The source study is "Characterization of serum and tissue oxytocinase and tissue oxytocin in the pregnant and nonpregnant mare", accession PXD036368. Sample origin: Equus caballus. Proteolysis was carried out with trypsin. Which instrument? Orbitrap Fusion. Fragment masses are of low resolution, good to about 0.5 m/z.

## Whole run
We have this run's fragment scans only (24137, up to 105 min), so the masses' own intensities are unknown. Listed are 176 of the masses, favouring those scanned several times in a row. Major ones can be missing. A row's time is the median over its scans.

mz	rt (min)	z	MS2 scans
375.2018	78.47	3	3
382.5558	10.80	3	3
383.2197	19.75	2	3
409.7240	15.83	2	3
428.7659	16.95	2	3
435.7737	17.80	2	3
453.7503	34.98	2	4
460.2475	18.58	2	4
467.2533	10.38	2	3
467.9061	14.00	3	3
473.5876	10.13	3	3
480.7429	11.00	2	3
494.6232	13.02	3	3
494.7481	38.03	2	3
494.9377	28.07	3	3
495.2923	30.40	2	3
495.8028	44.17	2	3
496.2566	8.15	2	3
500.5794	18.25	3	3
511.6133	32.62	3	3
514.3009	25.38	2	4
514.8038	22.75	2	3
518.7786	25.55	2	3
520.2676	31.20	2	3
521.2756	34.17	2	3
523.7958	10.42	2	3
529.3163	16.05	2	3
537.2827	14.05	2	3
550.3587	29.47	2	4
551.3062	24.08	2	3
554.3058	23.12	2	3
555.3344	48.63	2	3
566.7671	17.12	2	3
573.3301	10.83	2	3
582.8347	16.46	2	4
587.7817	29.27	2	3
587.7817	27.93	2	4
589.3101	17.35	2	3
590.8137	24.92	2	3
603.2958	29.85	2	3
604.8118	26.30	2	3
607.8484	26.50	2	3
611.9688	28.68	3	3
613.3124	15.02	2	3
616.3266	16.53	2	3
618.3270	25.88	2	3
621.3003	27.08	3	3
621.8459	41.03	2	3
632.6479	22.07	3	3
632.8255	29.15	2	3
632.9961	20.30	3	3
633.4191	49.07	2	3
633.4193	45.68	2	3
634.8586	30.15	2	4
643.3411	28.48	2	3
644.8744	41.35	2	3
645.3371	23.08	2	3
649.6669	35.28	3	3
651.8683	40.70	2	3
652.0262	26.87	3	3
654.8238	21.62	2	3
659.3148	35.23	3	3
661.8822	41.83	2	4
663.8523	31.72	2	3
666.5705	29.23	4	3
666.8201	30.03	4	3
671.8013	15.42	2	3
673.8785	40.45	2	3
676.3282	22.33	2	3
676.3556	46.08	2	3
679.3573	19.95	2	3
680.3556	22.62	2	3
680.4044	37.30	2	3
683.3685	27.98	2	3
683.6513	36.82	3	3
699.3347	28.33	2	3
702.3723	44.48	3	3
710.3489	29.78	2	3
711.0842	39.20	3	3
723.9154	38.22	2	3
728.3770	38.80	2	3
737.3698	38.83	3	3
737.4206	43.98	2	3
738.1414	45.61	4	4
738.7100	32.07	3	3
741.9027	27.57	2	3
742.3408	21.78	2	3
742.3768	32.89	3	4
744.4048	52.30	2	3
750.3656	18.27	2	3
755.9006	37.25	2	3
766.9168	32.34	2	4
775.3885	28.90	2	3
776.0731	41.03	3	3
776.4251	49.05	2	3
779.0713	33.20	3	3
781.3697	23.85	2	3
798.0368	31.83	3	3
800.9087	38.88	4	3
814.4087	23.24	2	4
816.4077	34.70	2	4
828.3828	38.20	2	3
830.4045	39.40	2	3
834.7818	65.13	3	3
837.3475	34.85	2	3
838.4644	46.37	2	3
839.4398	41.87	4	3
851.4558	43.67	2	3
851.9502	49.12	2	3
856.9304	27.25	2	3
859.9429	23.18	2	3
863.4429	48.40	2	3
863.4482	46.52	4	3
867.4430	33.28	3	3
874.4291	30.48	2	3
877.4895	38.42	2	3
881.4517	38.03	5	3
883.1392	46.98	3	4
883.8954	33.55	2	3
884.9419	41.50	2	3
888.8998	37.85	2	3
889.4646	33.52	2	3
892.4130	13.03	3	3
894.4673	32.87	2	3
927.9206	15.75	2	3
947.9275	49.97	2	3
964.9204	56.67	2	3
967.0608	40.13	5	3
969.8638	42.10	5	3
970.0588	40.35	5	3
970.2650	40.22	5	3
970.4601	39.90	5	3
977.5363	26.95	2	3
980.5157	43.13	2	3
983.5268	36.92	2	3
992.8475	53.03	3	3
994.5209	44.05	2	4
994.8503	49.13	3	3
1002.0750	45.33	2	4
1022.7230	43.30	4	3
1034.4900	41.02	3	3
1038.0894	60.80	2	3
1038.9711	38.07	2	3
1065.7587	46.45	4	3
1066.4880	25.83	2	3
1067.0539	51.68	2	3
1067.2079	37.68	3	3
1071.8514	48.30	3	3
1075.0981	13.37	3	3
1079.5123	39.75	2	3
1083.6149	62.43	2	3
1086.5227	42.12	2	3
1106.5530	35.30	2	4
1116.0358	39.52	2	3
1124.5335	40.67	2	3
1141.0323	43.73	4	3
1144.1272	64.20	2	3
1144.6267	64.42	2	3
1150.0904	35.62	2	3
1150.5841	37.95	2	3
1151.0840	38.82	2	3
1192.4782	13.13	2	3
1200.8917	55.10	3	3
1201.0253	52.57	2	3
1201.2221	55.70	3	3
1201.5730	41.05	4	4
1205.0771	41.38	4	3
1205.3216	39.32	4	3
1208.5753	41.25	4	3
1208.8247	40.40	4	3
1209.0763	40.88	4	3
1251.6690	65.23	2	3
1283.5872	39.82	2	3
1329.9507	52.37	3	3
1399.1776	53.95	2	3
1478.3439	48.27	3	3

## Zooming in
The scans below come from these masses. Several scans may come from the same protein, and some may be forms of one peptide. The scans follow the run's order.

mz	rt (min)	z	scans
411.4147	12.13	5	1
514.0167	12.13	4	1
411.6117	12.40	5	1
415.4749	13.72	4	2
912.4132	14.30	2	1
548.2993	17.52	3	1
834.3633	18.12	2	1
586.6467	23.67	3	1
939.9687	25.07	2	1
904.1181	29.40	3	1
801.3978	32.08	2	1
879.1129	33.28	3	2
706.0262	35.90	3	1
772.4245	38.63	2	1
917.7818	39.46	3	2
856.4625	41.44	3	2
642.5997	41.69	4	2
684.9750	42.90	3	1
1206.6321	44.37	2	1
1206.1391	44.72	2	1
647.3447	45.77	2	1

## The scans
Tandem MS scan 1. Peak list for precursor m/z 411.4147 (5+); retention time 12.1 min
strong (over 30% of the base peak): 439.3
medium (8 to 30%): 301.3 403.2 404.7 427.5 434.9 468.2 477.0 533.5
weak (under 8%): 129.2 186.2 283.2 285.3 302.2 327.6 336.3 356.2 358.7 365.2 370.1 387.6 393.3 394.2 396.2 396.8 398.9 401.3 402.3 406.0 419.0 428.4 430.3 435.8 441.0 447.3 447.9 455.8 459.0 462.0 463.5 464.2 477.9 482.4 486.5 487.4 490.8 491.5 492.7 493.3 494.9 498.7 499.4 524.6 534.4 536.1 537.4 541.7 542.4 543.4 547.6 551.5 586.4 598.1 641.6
Fragment ions:
186.2: b2+
301.3: b3+
427.5: y7++
477.0: y8++
533.5: y9++
Top hit: GKDLKETSEIVHNGNHFK
Confidence: 0.99
From: Fatty acid-binding protein, liver (FABP1, F6UL59)

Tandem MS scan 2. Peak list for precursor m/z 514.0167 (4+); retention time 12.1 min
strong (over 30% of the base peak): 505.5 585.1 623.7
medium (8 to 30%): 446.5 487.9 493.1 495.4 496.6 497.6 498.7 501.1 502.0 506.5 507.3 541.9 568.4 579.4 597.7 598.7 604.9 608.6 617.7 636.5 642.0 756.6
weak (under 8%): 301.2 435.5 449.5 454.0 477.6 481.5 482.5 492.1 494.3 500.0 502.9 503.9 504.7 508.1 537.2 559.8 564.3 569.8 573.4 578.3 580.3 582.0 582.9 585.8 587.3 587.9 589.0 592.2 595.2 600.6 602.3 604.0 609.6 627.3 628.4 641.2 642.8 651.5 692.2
Fragment ions:
301.2: b3+
585.1: y15+++
597.7: y10++
602.3: y5+
623.7: y16+++
636.5: b17+++
756.6: y13++
Top hit: GKDLKETSEIVHNGNHFK
Confidence: 0.99
From: Fatty acid-binding protein, liver (FABP1, F6UL59)

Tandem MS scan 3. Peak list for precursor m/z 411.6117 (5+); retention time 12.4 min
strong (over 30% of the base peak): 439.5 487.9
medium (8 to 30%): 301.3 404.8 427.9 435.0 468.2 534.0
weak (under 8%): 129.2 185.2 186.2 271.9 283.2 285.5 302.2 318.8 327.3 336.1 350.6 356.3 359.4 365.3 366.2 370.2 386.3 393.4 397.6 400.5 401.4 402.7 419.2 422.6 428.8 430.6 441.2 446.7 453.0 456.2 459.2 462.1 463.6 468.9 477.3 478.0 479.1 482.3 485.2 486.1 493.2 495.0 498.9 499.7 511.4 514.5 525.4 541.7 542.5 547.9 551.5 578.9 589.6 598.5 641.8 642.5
Compared with scan 1, the neutral mass is about 0.98 Da heavier. The peaks in common include scan 1's b2+, b3+, y7++ and y9++.
Fragment ions:
186.2: b2+
301.3: b3+
427.9: y7++
534.0: y9++
Top hit: GKDLKETSEIVHN[+0.9840]GNHFK
Confidence: 0.55
Close rivals: GKDLKETSEIVHNGN[+0.9840]HFK, probability 0.30
Positional isomers that this scan does not fully resolve.
From: Fatty acid-binding protein, liver (FABP1, F6UL59)

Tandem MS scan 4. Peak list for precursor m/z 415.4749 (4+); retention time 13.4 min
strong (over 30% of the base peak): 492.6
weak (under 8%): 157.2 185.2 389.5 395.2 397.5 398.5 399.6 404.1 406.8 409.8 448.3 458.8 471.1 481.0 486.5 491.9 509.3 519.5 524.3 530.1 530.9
Fragment ions:
157.2: a2+
185.2: b2+
492.6: y13+++
Top hit: AITHM[+15.9949]EGDKLVSTIK
Confidence: 0.90
From: Fatty acid-binding protein, liver (FABP1, F6UL59)

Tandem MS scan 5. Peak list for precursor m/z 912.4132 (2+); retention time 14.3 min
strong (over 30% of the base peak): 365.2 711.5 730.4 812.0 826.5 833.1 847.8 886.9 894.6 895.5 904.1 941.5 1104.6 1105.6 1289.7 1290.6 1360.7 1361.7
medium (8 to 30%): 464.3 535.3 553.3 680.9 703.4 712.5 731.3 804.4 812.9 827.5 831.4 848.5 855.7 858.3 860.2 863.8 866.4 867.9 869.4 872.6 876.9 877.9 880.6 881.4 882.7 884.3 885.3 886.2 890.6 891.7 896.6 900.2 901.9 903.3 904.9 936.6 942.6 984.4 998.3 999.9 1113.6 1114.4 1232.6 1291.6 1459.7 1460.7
Fragment ions:
365.2: b3+
464.3: b4+
535.3: b5+
553.3: y4+
680.9: y12++
703.4: b7-NH3+
711.5: y6+
712.5: y6+ iso1
730.4: y13++
812.0: y14++
826.5: y7+
827.5: y7+ iso1
855.7: y15++
866.4: b8-NH3+
941.5: y8+
942.6: y8+ iso1
1104.6: y9+
1105.6: y9+ iso1
1113.6: b10+
1114.4: b10+ iso1
1232.6: y10+
1289.7: y11+
1290.6: y11+ iso1
1360.7: y12+
1361.7: y12+ iso1
1459.7: y13+
Top hit: NSYVAGQYDDSASYKR
Confidence: 0.99
From: Glucose-6-phosphate 1-dehydrogenase (G6PD, F7DMG5)

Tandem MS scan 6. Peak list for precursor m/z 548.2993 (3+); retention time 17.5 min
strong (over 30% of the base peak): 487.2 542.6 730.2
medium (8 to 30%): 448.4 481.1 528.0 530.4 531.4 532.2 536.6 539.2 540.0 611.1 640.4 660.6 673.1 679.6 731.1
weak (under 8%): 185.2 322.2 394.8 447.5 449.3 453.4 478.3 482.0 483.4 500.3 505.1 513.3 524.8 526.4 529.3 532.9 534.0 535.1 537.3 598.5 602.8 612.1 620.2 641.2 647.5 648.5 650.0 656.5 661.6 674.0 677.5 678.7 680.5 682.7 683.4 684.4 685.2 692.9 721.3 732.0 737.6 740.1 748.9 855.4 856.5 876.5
Fragment ions:
185.2: b2+
394.8: y7++
448.4: y4+
449.3: y4+ iso1
481.1: y9++
487.2: y13+++
530.4: y5-NH3+
540.0: b10-H2O++
542.6: p-H2O+++
611.1: y11++
660.6: y6+
661.6: y6+ iso1
679.6: y12++
683.4: b6+
684.4: b6+ iso1
730.2: y13++
855.4: b8+
856.5: b8+ iso1
Top hit: AITHMEGDKLVSTIK
Confidence: 0.99
From: Fatty acid-binding protein, liver (FABP1, F6UL59)

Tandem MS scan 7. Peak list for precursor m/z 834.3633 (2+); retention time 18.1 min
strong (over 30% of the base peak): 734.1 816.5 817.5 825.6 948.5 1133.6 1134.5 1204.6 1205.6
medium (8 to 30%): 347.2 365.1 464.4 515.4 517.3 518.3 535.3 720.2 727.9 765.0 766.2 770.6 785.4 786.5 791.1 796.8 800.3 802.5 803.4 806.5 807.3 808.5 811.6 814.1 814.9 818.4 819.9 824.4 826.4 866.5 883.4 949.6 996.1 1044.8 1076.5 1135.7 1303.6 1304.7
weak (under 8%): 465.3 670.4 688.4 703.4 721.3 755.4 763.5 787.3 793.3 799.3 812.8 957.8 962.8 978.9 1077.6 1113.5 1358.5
Relative to scan 5, this peptide measures about 156.10 Da lighter. The peaks in common include scan 5's b3+, b4+, b5+ and b10+. Moved by the same mass: that scan's y7+ to 670.4 (y6+ here), y8+ to 785.4 (y7+ here), y9+ to 948.5 (y8+ here), y10+ to 1076.5 (y9+ here), y11+ to 1133.6 (y10+ here).
Fragment ions:
347.2: b3-H2O+
365.1: b3+
464.4: b4+
465.3: b4+ iso1
517.3: b5-H2O+
535.3: b5+
670.4: y6+
703.4: b7-NH3+
734.1: y13++
785.4: y7+
786.5: y7+ iso1
825.6: p-H2O++
866.5: b8-NH3+
883.4: b8+
948.5: y8+
949.6: y8+ iso1
1076.5: y9+
1077.6: y9+ iso1
1113.5: b10+
1133.6: y10+
1134.5: y10+ iso1
1204.6: y11+
1205.6: y11+ iso1
1303.6: y12+
1304.7: y12+ iso1
1358.5: b13+
Top hit: NSYVAGQYDDSASYK
Confidence: 0.99
From: Glucose-6-phosphate 1-dehydrogenase (G6PD, F7DMG5)

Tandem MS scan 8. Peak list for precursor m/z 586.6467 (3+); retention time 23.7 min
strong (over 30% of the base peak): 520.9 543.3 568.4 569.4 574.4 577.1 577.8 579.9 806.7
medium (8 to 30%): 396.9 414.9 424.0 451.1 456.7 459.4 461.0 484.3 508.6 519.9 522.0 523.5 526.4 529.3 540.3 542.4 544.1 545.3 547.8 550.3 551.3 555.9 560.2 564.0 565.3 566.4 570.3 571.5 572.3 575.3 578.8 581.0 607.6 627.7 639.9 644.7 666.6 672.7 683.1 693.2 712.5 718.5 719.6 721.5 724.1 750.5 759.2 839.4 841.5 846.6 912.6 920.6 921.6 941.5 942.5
Fragment ions:
424.0: y7++
459.4: y8++
520.9: b9++
712.5: b6+
718.5: y6+
719.6: y6+ iso1
806.7: b14++
841.5: b7+
846.6: y7+
912.6: b8+
Top hit: IERELAEAQEDTILK
Confidence: 0.90
From: Solute carrier family 49 member 3 (SLC49A3, F7AES0)

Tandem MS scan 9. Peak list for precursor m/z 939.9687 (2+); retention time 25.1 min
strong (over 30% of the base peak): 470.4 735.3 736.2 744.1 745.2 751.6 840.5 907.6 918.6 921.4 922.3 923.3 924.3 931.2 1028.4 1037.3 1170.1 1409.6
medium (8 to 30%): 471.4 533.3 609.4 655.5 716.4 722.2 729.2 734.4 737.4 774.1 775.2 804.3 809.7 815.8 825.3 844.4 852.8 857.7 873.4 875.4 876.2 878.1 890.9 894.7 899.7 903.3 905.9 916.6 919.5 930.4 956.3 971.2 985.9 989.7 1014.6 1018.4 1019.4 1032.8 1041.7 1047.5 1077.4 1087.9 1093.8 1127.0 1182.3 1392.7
Fragment ions:
470.4: y4+
716.4: y6+
840.5: y15++
844.4: y7+
876.2: y16++
931.2: p-H2O++
1018.4: b10-NH3+
1409.6: b13+
Top hit: QAQGDTSTM[+15.9949]VQM[+15.9949]VPLLK
Confidence: 0.90
From: Cholesterol side-chain cleavage enzyme, mitochondrial (CYP11A1, O46515)

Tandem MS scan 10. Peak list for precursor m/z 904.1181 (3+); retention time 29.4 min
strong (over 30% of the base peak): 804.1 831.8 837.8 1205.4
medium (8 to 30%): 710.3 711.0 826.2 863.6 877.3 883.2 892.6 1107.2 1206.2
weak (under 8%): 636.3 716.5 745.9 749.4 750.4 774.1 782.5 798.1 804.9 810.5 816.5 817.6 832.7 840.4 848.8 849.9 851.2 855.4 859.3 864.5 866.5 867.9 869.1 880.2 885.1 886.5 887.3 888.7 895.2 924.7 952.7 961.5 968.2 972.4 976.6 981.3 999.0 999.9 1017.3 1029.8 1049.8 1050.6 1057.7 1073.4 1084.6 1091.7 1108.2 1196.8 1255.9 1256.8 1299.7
Fragment ions:
636.3: y6+
750.4: y7+
804.1: y21+++
837.8: y22+++
863.6: y8+
864.5: y8+ iso1
976.6: y9+
1107.2: y19++
1205.4: y21++
Top hit: ISTPVDTNNRDM[+15.9949]M[+15.9949]LNIINSSITTK
Confidence: 0.99
From: T-complex protein 1 subunit gamma (CCT3, F6V3D5)

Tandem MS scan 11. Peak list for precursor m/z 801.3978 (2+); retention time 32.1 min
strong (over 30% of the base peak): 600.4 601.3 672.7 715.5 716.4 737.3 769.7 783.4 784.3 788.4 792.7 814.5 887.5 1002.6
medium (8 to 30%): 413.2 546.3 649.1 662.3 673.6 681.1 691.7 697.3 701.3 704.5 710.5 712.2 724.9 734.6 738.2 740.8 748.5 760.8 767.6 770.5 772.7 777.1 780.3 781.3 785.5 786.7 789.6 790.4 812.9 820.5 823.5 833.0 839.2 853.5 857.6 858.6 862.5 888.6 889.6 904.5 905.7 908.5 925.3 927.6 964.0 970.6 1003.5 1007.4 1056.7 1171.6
Fragment ions:
546.3: b5+
600.4: y5+
601.3: y5+ iso1
697.3: y6-H2O+
715.5: y6+
716.4: y6+ iso1
788.4: b7+
789.6: b7+ iso1
792.7: p-H2O++
814.5: y7+
887.5: b8+
888.6: b8+ iso1
927.6: y8+
1002.6: b9+
1003.5: b9+ iso1
1056.7: y9+
1171.6: y10+
Top hit: LGM[+15.9949]LDEIVDPEAQR
Confidence: 0.99
From: a variant or close relative of Cholesterol side-chain cleavage enzyme, mitochondrial (CYP11A1, O46515)

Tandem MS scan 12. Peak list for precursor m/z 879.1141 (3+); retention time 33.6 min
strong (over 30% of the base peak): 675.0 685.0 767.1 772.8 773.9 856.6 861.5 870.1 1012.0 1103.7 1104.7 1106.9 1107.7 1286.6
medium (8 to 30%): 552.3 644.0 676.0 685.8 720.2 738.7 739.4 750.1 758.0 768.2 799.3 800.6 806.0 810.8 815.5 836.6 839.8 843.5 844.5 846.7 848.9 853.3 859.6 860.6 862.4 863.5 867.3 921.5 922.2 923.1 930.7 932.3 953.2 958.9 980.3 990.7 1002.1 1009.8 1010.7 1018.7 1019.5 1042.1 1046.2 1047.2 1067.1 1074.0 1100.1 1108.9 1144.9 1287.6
Fragment ions:
644.0: b11++
675.0: y13++
853.3: b15++
859.6: y8+
930.7: y9+
953.2: b17++
1009.8: b18++
1046.2: y19++
1144.9: b21++
1286.6: b11+
1287.6: b11+ iso1
Top hit: LTESINQNKEEPFSSAEIQAALSK with an M+1 precursor
Confidence: 0.80
From: DNA replication licensing factor MCM3 (MCM3, F6VAG4), if the peptide is right

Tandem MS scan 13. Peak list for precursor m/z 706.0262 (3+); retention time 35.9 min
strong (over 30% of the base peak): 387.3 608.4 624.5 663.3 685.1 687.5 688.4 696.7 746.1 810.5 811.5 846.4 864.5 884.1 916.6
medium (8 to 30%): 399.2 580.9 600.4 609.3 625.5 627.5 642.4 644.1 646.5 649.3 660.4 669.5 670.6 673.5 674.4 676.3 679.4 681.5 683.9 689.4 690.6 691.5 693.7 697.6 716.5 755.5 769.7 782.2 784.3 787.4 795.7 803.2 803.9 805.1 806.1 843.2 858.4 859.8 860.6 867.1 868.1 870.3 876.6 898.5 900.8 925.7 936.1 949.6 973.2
Fragment ions:
608.4: y11++
679.4: y6+
746.1: y13++
795.7: y14++
916.6: y16++
973.2: y17++
Top hit: VALLEVFQEAHAQSVGM[+15.9949]NR with an M+1 precursor
Confidence: 0.30
From: DNA replication licensing factor MCM3 (MCM3, F6VAG4), if the peptide is right

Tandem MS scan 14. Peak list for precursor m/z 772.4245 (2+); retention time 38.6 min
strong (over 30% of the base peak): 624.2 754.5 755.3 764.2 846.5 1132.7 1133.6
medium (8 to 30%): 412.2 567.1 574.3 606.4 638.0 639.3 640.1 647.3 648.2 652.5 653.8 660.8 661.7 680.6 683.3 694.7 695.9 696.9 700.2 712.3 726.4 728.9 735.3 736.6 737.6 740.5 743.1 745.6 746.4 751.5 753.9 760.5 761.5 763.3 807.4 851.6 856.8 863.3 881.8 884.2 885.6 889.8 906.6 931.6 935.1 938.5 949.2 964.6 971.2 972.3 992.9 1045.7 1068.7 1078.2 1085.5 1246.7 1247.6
Fragment ions:
412.2: b4+
567.1: y10++
624.2: y11++
680.6: y12++
737.6: b7+
807.4: y7+
906.6: y8+
938.5: b9-NH3+
1068.7: b10+
1132.7: y10+
1133.6: y10+ iso1
1246.7: y11+
1247.6: y11+ iso1
Top hit: LALNPEVM[+15.9949]ALESIK
Confidence: 0.99
From: Cholesterol side-chain cleavage enzyme, mitochondrial (CYP11A1, O46515)

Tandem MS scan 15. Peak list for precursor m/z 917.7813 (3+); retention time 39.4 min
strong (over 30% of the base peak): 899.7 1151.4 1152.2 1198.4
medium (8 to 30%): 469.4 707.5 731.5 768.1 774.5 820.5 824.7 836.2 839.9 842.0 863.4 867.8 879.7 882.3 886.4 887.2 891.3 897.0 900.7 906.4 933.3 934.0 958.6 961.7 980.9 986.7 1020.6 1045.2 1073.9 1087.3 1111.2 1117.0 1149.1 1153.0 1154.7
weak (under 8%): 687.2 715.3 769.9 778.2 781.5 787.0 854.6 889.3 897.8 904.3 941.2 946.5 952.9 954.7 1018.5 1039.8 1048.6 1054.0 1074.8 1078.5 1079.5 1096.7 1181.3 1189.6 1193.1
Fragment ions:
707.5: y11++
842.0: y21+++
879.7: y22+++
933.3: y15++
1020.6: b18-H2O++
1087.3: b19++
1111.2: y18++
1151.4: b20++
1154.7: y19++
1198.4: y20++
Top hit: DLQSSDQLSNHISSLFREDQIYR
Confidence: 0.90
From: Glucose-6-phosphate 1-dehydrogenase (G6PD, F7DMG5)

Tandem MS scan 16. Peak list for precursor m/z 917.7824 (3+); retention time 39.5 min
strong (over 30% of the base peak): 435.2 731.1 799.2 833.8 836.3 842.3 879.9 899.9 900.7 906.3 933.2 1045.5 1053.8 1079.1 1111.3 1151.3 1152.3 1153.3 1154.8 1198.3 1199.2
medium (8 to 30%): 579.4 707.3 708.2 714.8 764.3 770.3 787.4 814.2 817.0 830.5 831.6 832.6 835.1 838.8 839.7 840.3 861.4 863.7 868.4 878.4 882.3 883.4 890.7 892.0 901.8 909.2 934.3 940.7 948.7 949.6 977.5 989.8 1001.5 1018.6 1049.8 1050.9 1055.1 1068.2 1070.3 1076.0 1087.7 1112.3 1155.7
Same precursor as scan 15 and at about the same time. Recurring here: that scan's b20++, y11++, y15++, y18++, y19++ and y20++.
Fragment ions:
579.4: y4+
707.3: y11++
770.3: y19+++
799.2: y20+++
832.6: y13++
933.2: y15++
989.8: y16++
1053.8: y17++
1111.3: y18++
1151.3: b20++
1154.8: y19++
1198.3: y20++
Top hit: DLQSSDQLSNHISSLFREDQIYR
Confidence: 0.99
From: Glucose-6-phosphate 1-dehydrogenase (G6PD, F7DMG5)

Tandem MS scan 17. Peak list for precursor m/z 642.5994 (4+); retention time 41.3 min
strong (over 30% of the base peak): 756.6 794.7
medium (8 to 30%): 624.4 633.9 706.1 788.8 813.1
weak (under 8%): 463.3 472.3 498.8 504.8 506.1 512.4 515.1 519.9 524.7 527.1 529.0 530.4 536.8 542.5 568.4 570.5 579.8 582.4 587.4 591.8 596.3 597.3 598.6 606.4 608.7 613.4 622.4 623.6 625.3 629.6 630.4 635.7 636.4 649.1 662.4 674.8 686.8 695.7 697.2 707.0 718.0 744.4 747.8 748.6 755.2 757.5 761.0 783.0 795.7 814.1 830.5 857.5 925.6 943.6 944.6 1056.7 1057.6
Fragment ions:
706.1: y12++
756.6: y13++
788.8: y21-H2O+++ or y21-NH3+++
794.7: y21+++
813.1: y14++
943.6: b9+
944.6: b9+ iso1
1056.7: b10+
1057.6: b10+ iso1
Top hit: SVTELKGDIITNTM[+15.9949]TLGDIVFKR
Confidence: 0.99
From: Fatty acid-binding protein, liver (FABP1, F6UL59)

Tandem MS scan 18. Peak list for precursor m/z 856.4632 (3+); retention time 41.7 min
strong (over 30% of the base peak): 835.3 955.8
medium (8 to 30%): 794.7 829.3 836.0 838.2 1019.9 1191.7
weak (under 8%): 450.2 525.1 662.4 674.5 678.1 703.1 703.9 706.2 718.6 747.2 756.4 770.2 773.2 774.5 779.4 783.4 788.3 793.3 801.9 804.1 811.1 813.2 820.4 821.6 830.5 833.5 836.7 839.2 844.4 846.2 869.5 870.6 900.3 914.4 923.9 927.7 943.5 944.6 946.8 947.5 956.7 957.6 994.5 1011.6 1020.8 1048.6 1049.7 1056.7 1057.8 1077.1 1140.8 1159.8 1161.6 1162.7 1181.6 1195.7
Same neutral mass as scan 17, at another charge and at about the same time. The peaks in common include that scan's b9+, b10+ and y21+++.
Fragment ions:
450.2: y3+
662.4: y5+
794.7: y21+++
943.5: b9+
944.6: b9+ iso1
947.5: y8+
955.8: y17++
1019.9: y18++
1048.6: y9+
1049.7: y9+ iso1
1056.7: b10+
1195.7: y10+
Top hit: SVTELKGDIITNTM[+15.9949]TLGDIVFKR
Confidence: 0.99
From: Fatty acid-binding protein, liver (FABP1, F6UL59)

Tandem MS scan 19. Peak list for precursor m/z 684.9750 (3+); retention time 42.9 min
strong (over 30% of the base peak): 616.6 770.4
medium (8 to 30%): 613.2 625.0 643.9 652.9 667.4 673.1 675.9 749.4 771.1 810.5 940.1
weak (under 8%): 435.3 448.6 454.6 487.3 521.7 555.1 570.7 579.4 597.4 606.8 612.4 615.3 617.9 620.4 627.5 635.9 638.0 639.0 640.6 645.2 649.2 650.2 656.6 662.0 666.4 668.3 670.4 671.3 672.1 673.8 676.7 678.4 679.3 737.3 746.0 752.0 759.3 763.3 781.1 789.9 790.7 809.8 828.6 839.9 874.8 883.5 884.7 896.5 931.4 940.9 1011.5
Fragment ions:
435.3: y3+
643.9: b12-H2O++
652.9: b12++
667.4: b6-NH3+
668.3: b6-NH3+ iso1
678.4: y5+
749.4: y6+
896.5: y7+
940.1: b17++
1011.5: y8+
Top hit: GHNDLM[+15.9949]GTAEDFADQFLR
Confidence: 0.99
From: Surfeit locus protein 4 (SURF4, A0A9L0SKY1)

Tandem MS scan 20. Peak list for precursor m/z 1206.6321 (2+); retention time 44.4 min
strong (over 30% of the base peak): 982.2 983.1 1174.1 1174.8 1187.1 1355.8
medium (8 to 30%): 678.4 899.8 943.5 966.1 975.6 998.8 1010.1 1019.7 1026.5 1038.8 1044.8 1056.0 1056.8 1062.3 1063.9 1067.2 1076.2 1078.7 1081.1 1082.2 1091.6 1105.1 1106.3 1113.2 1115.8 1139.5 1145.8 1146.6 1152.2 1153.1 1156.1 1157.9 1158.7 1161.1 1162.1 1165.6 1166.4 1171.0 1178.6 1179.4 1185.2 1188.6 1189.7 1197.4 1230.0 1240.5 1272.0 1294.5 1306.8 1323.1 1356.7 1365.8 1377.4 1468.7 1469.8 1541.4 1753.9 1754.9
Fragment ions: no ion series assigned
Top hit: no reliable match

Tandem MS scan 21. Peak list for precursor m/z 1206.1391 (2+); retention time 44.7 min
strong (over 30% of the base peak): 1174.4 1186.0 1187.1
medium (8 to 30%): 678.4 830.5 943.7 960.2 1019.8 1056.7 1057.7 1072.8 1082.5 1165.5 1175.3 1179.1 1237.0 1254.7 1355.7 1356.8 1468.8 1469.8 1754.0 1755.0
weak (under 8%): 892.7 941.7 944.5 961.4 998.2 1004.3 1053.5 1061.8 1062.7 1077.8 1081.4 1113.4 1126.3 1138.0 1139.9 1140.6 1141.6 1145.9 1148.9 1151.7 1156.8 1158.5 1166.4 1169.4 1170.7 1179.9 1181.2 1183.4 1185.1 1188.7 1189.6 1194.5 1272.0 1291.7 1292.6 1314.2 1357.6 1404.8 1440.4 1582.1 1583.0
Compared with scan 18, the neutral mass is about 156.10 Da lighter. Shared peaks include that scan's b9+ and b10+. Shifted by that mass, divided by the ion's charge: scan 18's y9+ to 892.7 (y8+ here), y18++ to 941.7 (y17++ here).
Fragment ions:
678.4: y6+
830.5: b8+
892.7: y8+
941.7: y17++
943.7: b9+
944.5: b9+ iso1
998.2: y18++
1056.7: b10+
1057.7: b10+ iso1
1062.7: y19++
1254.7: y11+
1355.7: y12+
1356.8: y12+ iso1
1468.8: y13+
1469.8: y13+ iso1
1582.1: y14+
1583.0: y14+ iso1
1754.0: y16+
1755.0: y16+ iso1
Top hit: SVTELKGDIITNTM[+15.9949]TLGDIVFK
Confidence: 0.99
From: Fatty acid-binding protein, liver (FABP1, F6UL59)

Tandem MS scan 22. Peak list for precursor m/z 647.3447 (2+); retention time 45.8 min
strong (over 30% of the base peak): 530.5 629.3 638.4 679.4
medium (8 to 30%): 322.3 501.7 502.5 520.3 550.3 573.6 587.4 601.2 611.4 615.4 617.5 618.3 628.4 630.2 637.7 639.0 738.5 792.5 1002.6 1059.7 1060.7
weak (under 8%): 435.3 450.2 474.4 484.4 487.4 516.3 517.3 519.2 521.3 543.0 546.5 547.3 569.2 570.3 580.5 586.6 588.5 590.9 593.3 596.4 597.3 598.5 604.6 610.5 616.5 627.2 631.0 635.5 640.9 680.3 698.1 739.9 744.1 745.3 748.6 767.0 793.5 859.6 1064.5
Fragment ions:
322.3: y2+
435.3: y3+
474.4: a5+
484.4: b5-H2O+
530.5: y9++
550.3: y4+
587.4: a6+
615.4: b6+
616.5: b6+ iso1
638.4: p-H2O++
679.4: y5+
680.3: y5+ iso1
792.5: y6+
793.5: y6+ iso1
859.6: b8+
1002.6: y8+
1059.7: y9+
1060.7: y9+ iso1
Top hit: FSGPIIEDLFR
Confidence: 0.99
From: Cholesterol side-chain cleavage enzyme, mitochondrial (CYP11A1, O46515)

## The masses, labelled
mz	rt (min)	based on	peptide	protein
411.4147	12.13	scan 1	GKDLKETSEIVHNGNHFK	FABP1
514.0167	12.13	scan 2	GKDLKETSEIVHNGNHFK	FABP1
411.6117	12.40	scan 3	GKDLKETSEIVHN[+0.9840]GNHFK (site uncertain)	FABP1
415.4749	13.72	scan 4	AITHM[+15.9949]EGDKLVSTIK	FABP1
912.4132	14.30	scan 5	NSYVAGQYDDSASYKR	G6PD
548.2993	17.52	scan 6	AITHMEGDKLVSTIK	FABP1
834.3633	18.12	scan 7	NSYVAGQYDDSASYK	G6PD
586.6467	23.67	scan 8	IERELAEAQEDTILK	SLC49A3
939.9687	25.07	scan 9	QAQGDTSTM[+15.9949]VQM[+15.9949]VPLLK	CYP11A1
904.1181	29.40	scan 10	ISTPVDTNNRDM[+15.9949]M[+15.9949]LNIINSSITTK	CCT3
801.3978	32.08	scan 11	LGM[+15.9949]LDEIVDPEAQR	a variant or close relative of CYP11A1
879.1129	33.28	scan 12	LTESINQNKEEPFSSAEIQAALSK with an M+1 precursor (uncertain)	MCM3, if the peptide is right
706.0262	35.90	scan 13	VALLEVFQEAHAQSVGM[+15.9949]NR with an M+1 precursor (only a guess)	MCM3, if the peptide is right
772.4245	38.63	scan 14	LALNPEVM[+15.9949]ALESIK	CYP11A1
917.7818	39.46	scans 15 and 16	DLQSSDQLSNHISSLFREDQIYR	G6PD
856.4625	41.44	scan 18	SVTELKGDIITNTM[+15.9949]TLGDIVFKR	FABP1
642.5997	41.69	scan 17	SVTELKGDIITNTM[+15.9949]TLGDIVFKR	FABP1
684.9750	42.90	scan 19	GHNDLM[+15.9949]GTAEDFADQFLR	SURF4
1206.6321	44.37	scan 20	unknown	-
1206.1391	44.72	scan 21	SVTELKGDIITNTM[+15.9949]TLGDIVFK	FABP1
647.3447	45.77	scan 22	FSGPIIEDLFR	CYP11A1

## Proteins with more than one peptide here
- Scans 1, 2, 3, 4, 6, 17, 18 and 21: 4 peptides of Fatty acid-binding protein, liver (FABP1, F6UL59). These scans cover residues 32-49, 81-95 and 99-121 of its 126 residues.
- Scans 5, 7, 15 and 16: 3 peptides of Glucose-6-phosphate 1-dehydrogenase (G6PD, F7DMG5). These scans cover residues 145-160 and 216-238 of its 555 residues.
- Scans 9, 11, 14 and 22: 4 peptides of Cholesterol side-chain cleavage enzyme, mitochondrial (CYP11A1, O46515) or of its close relatives.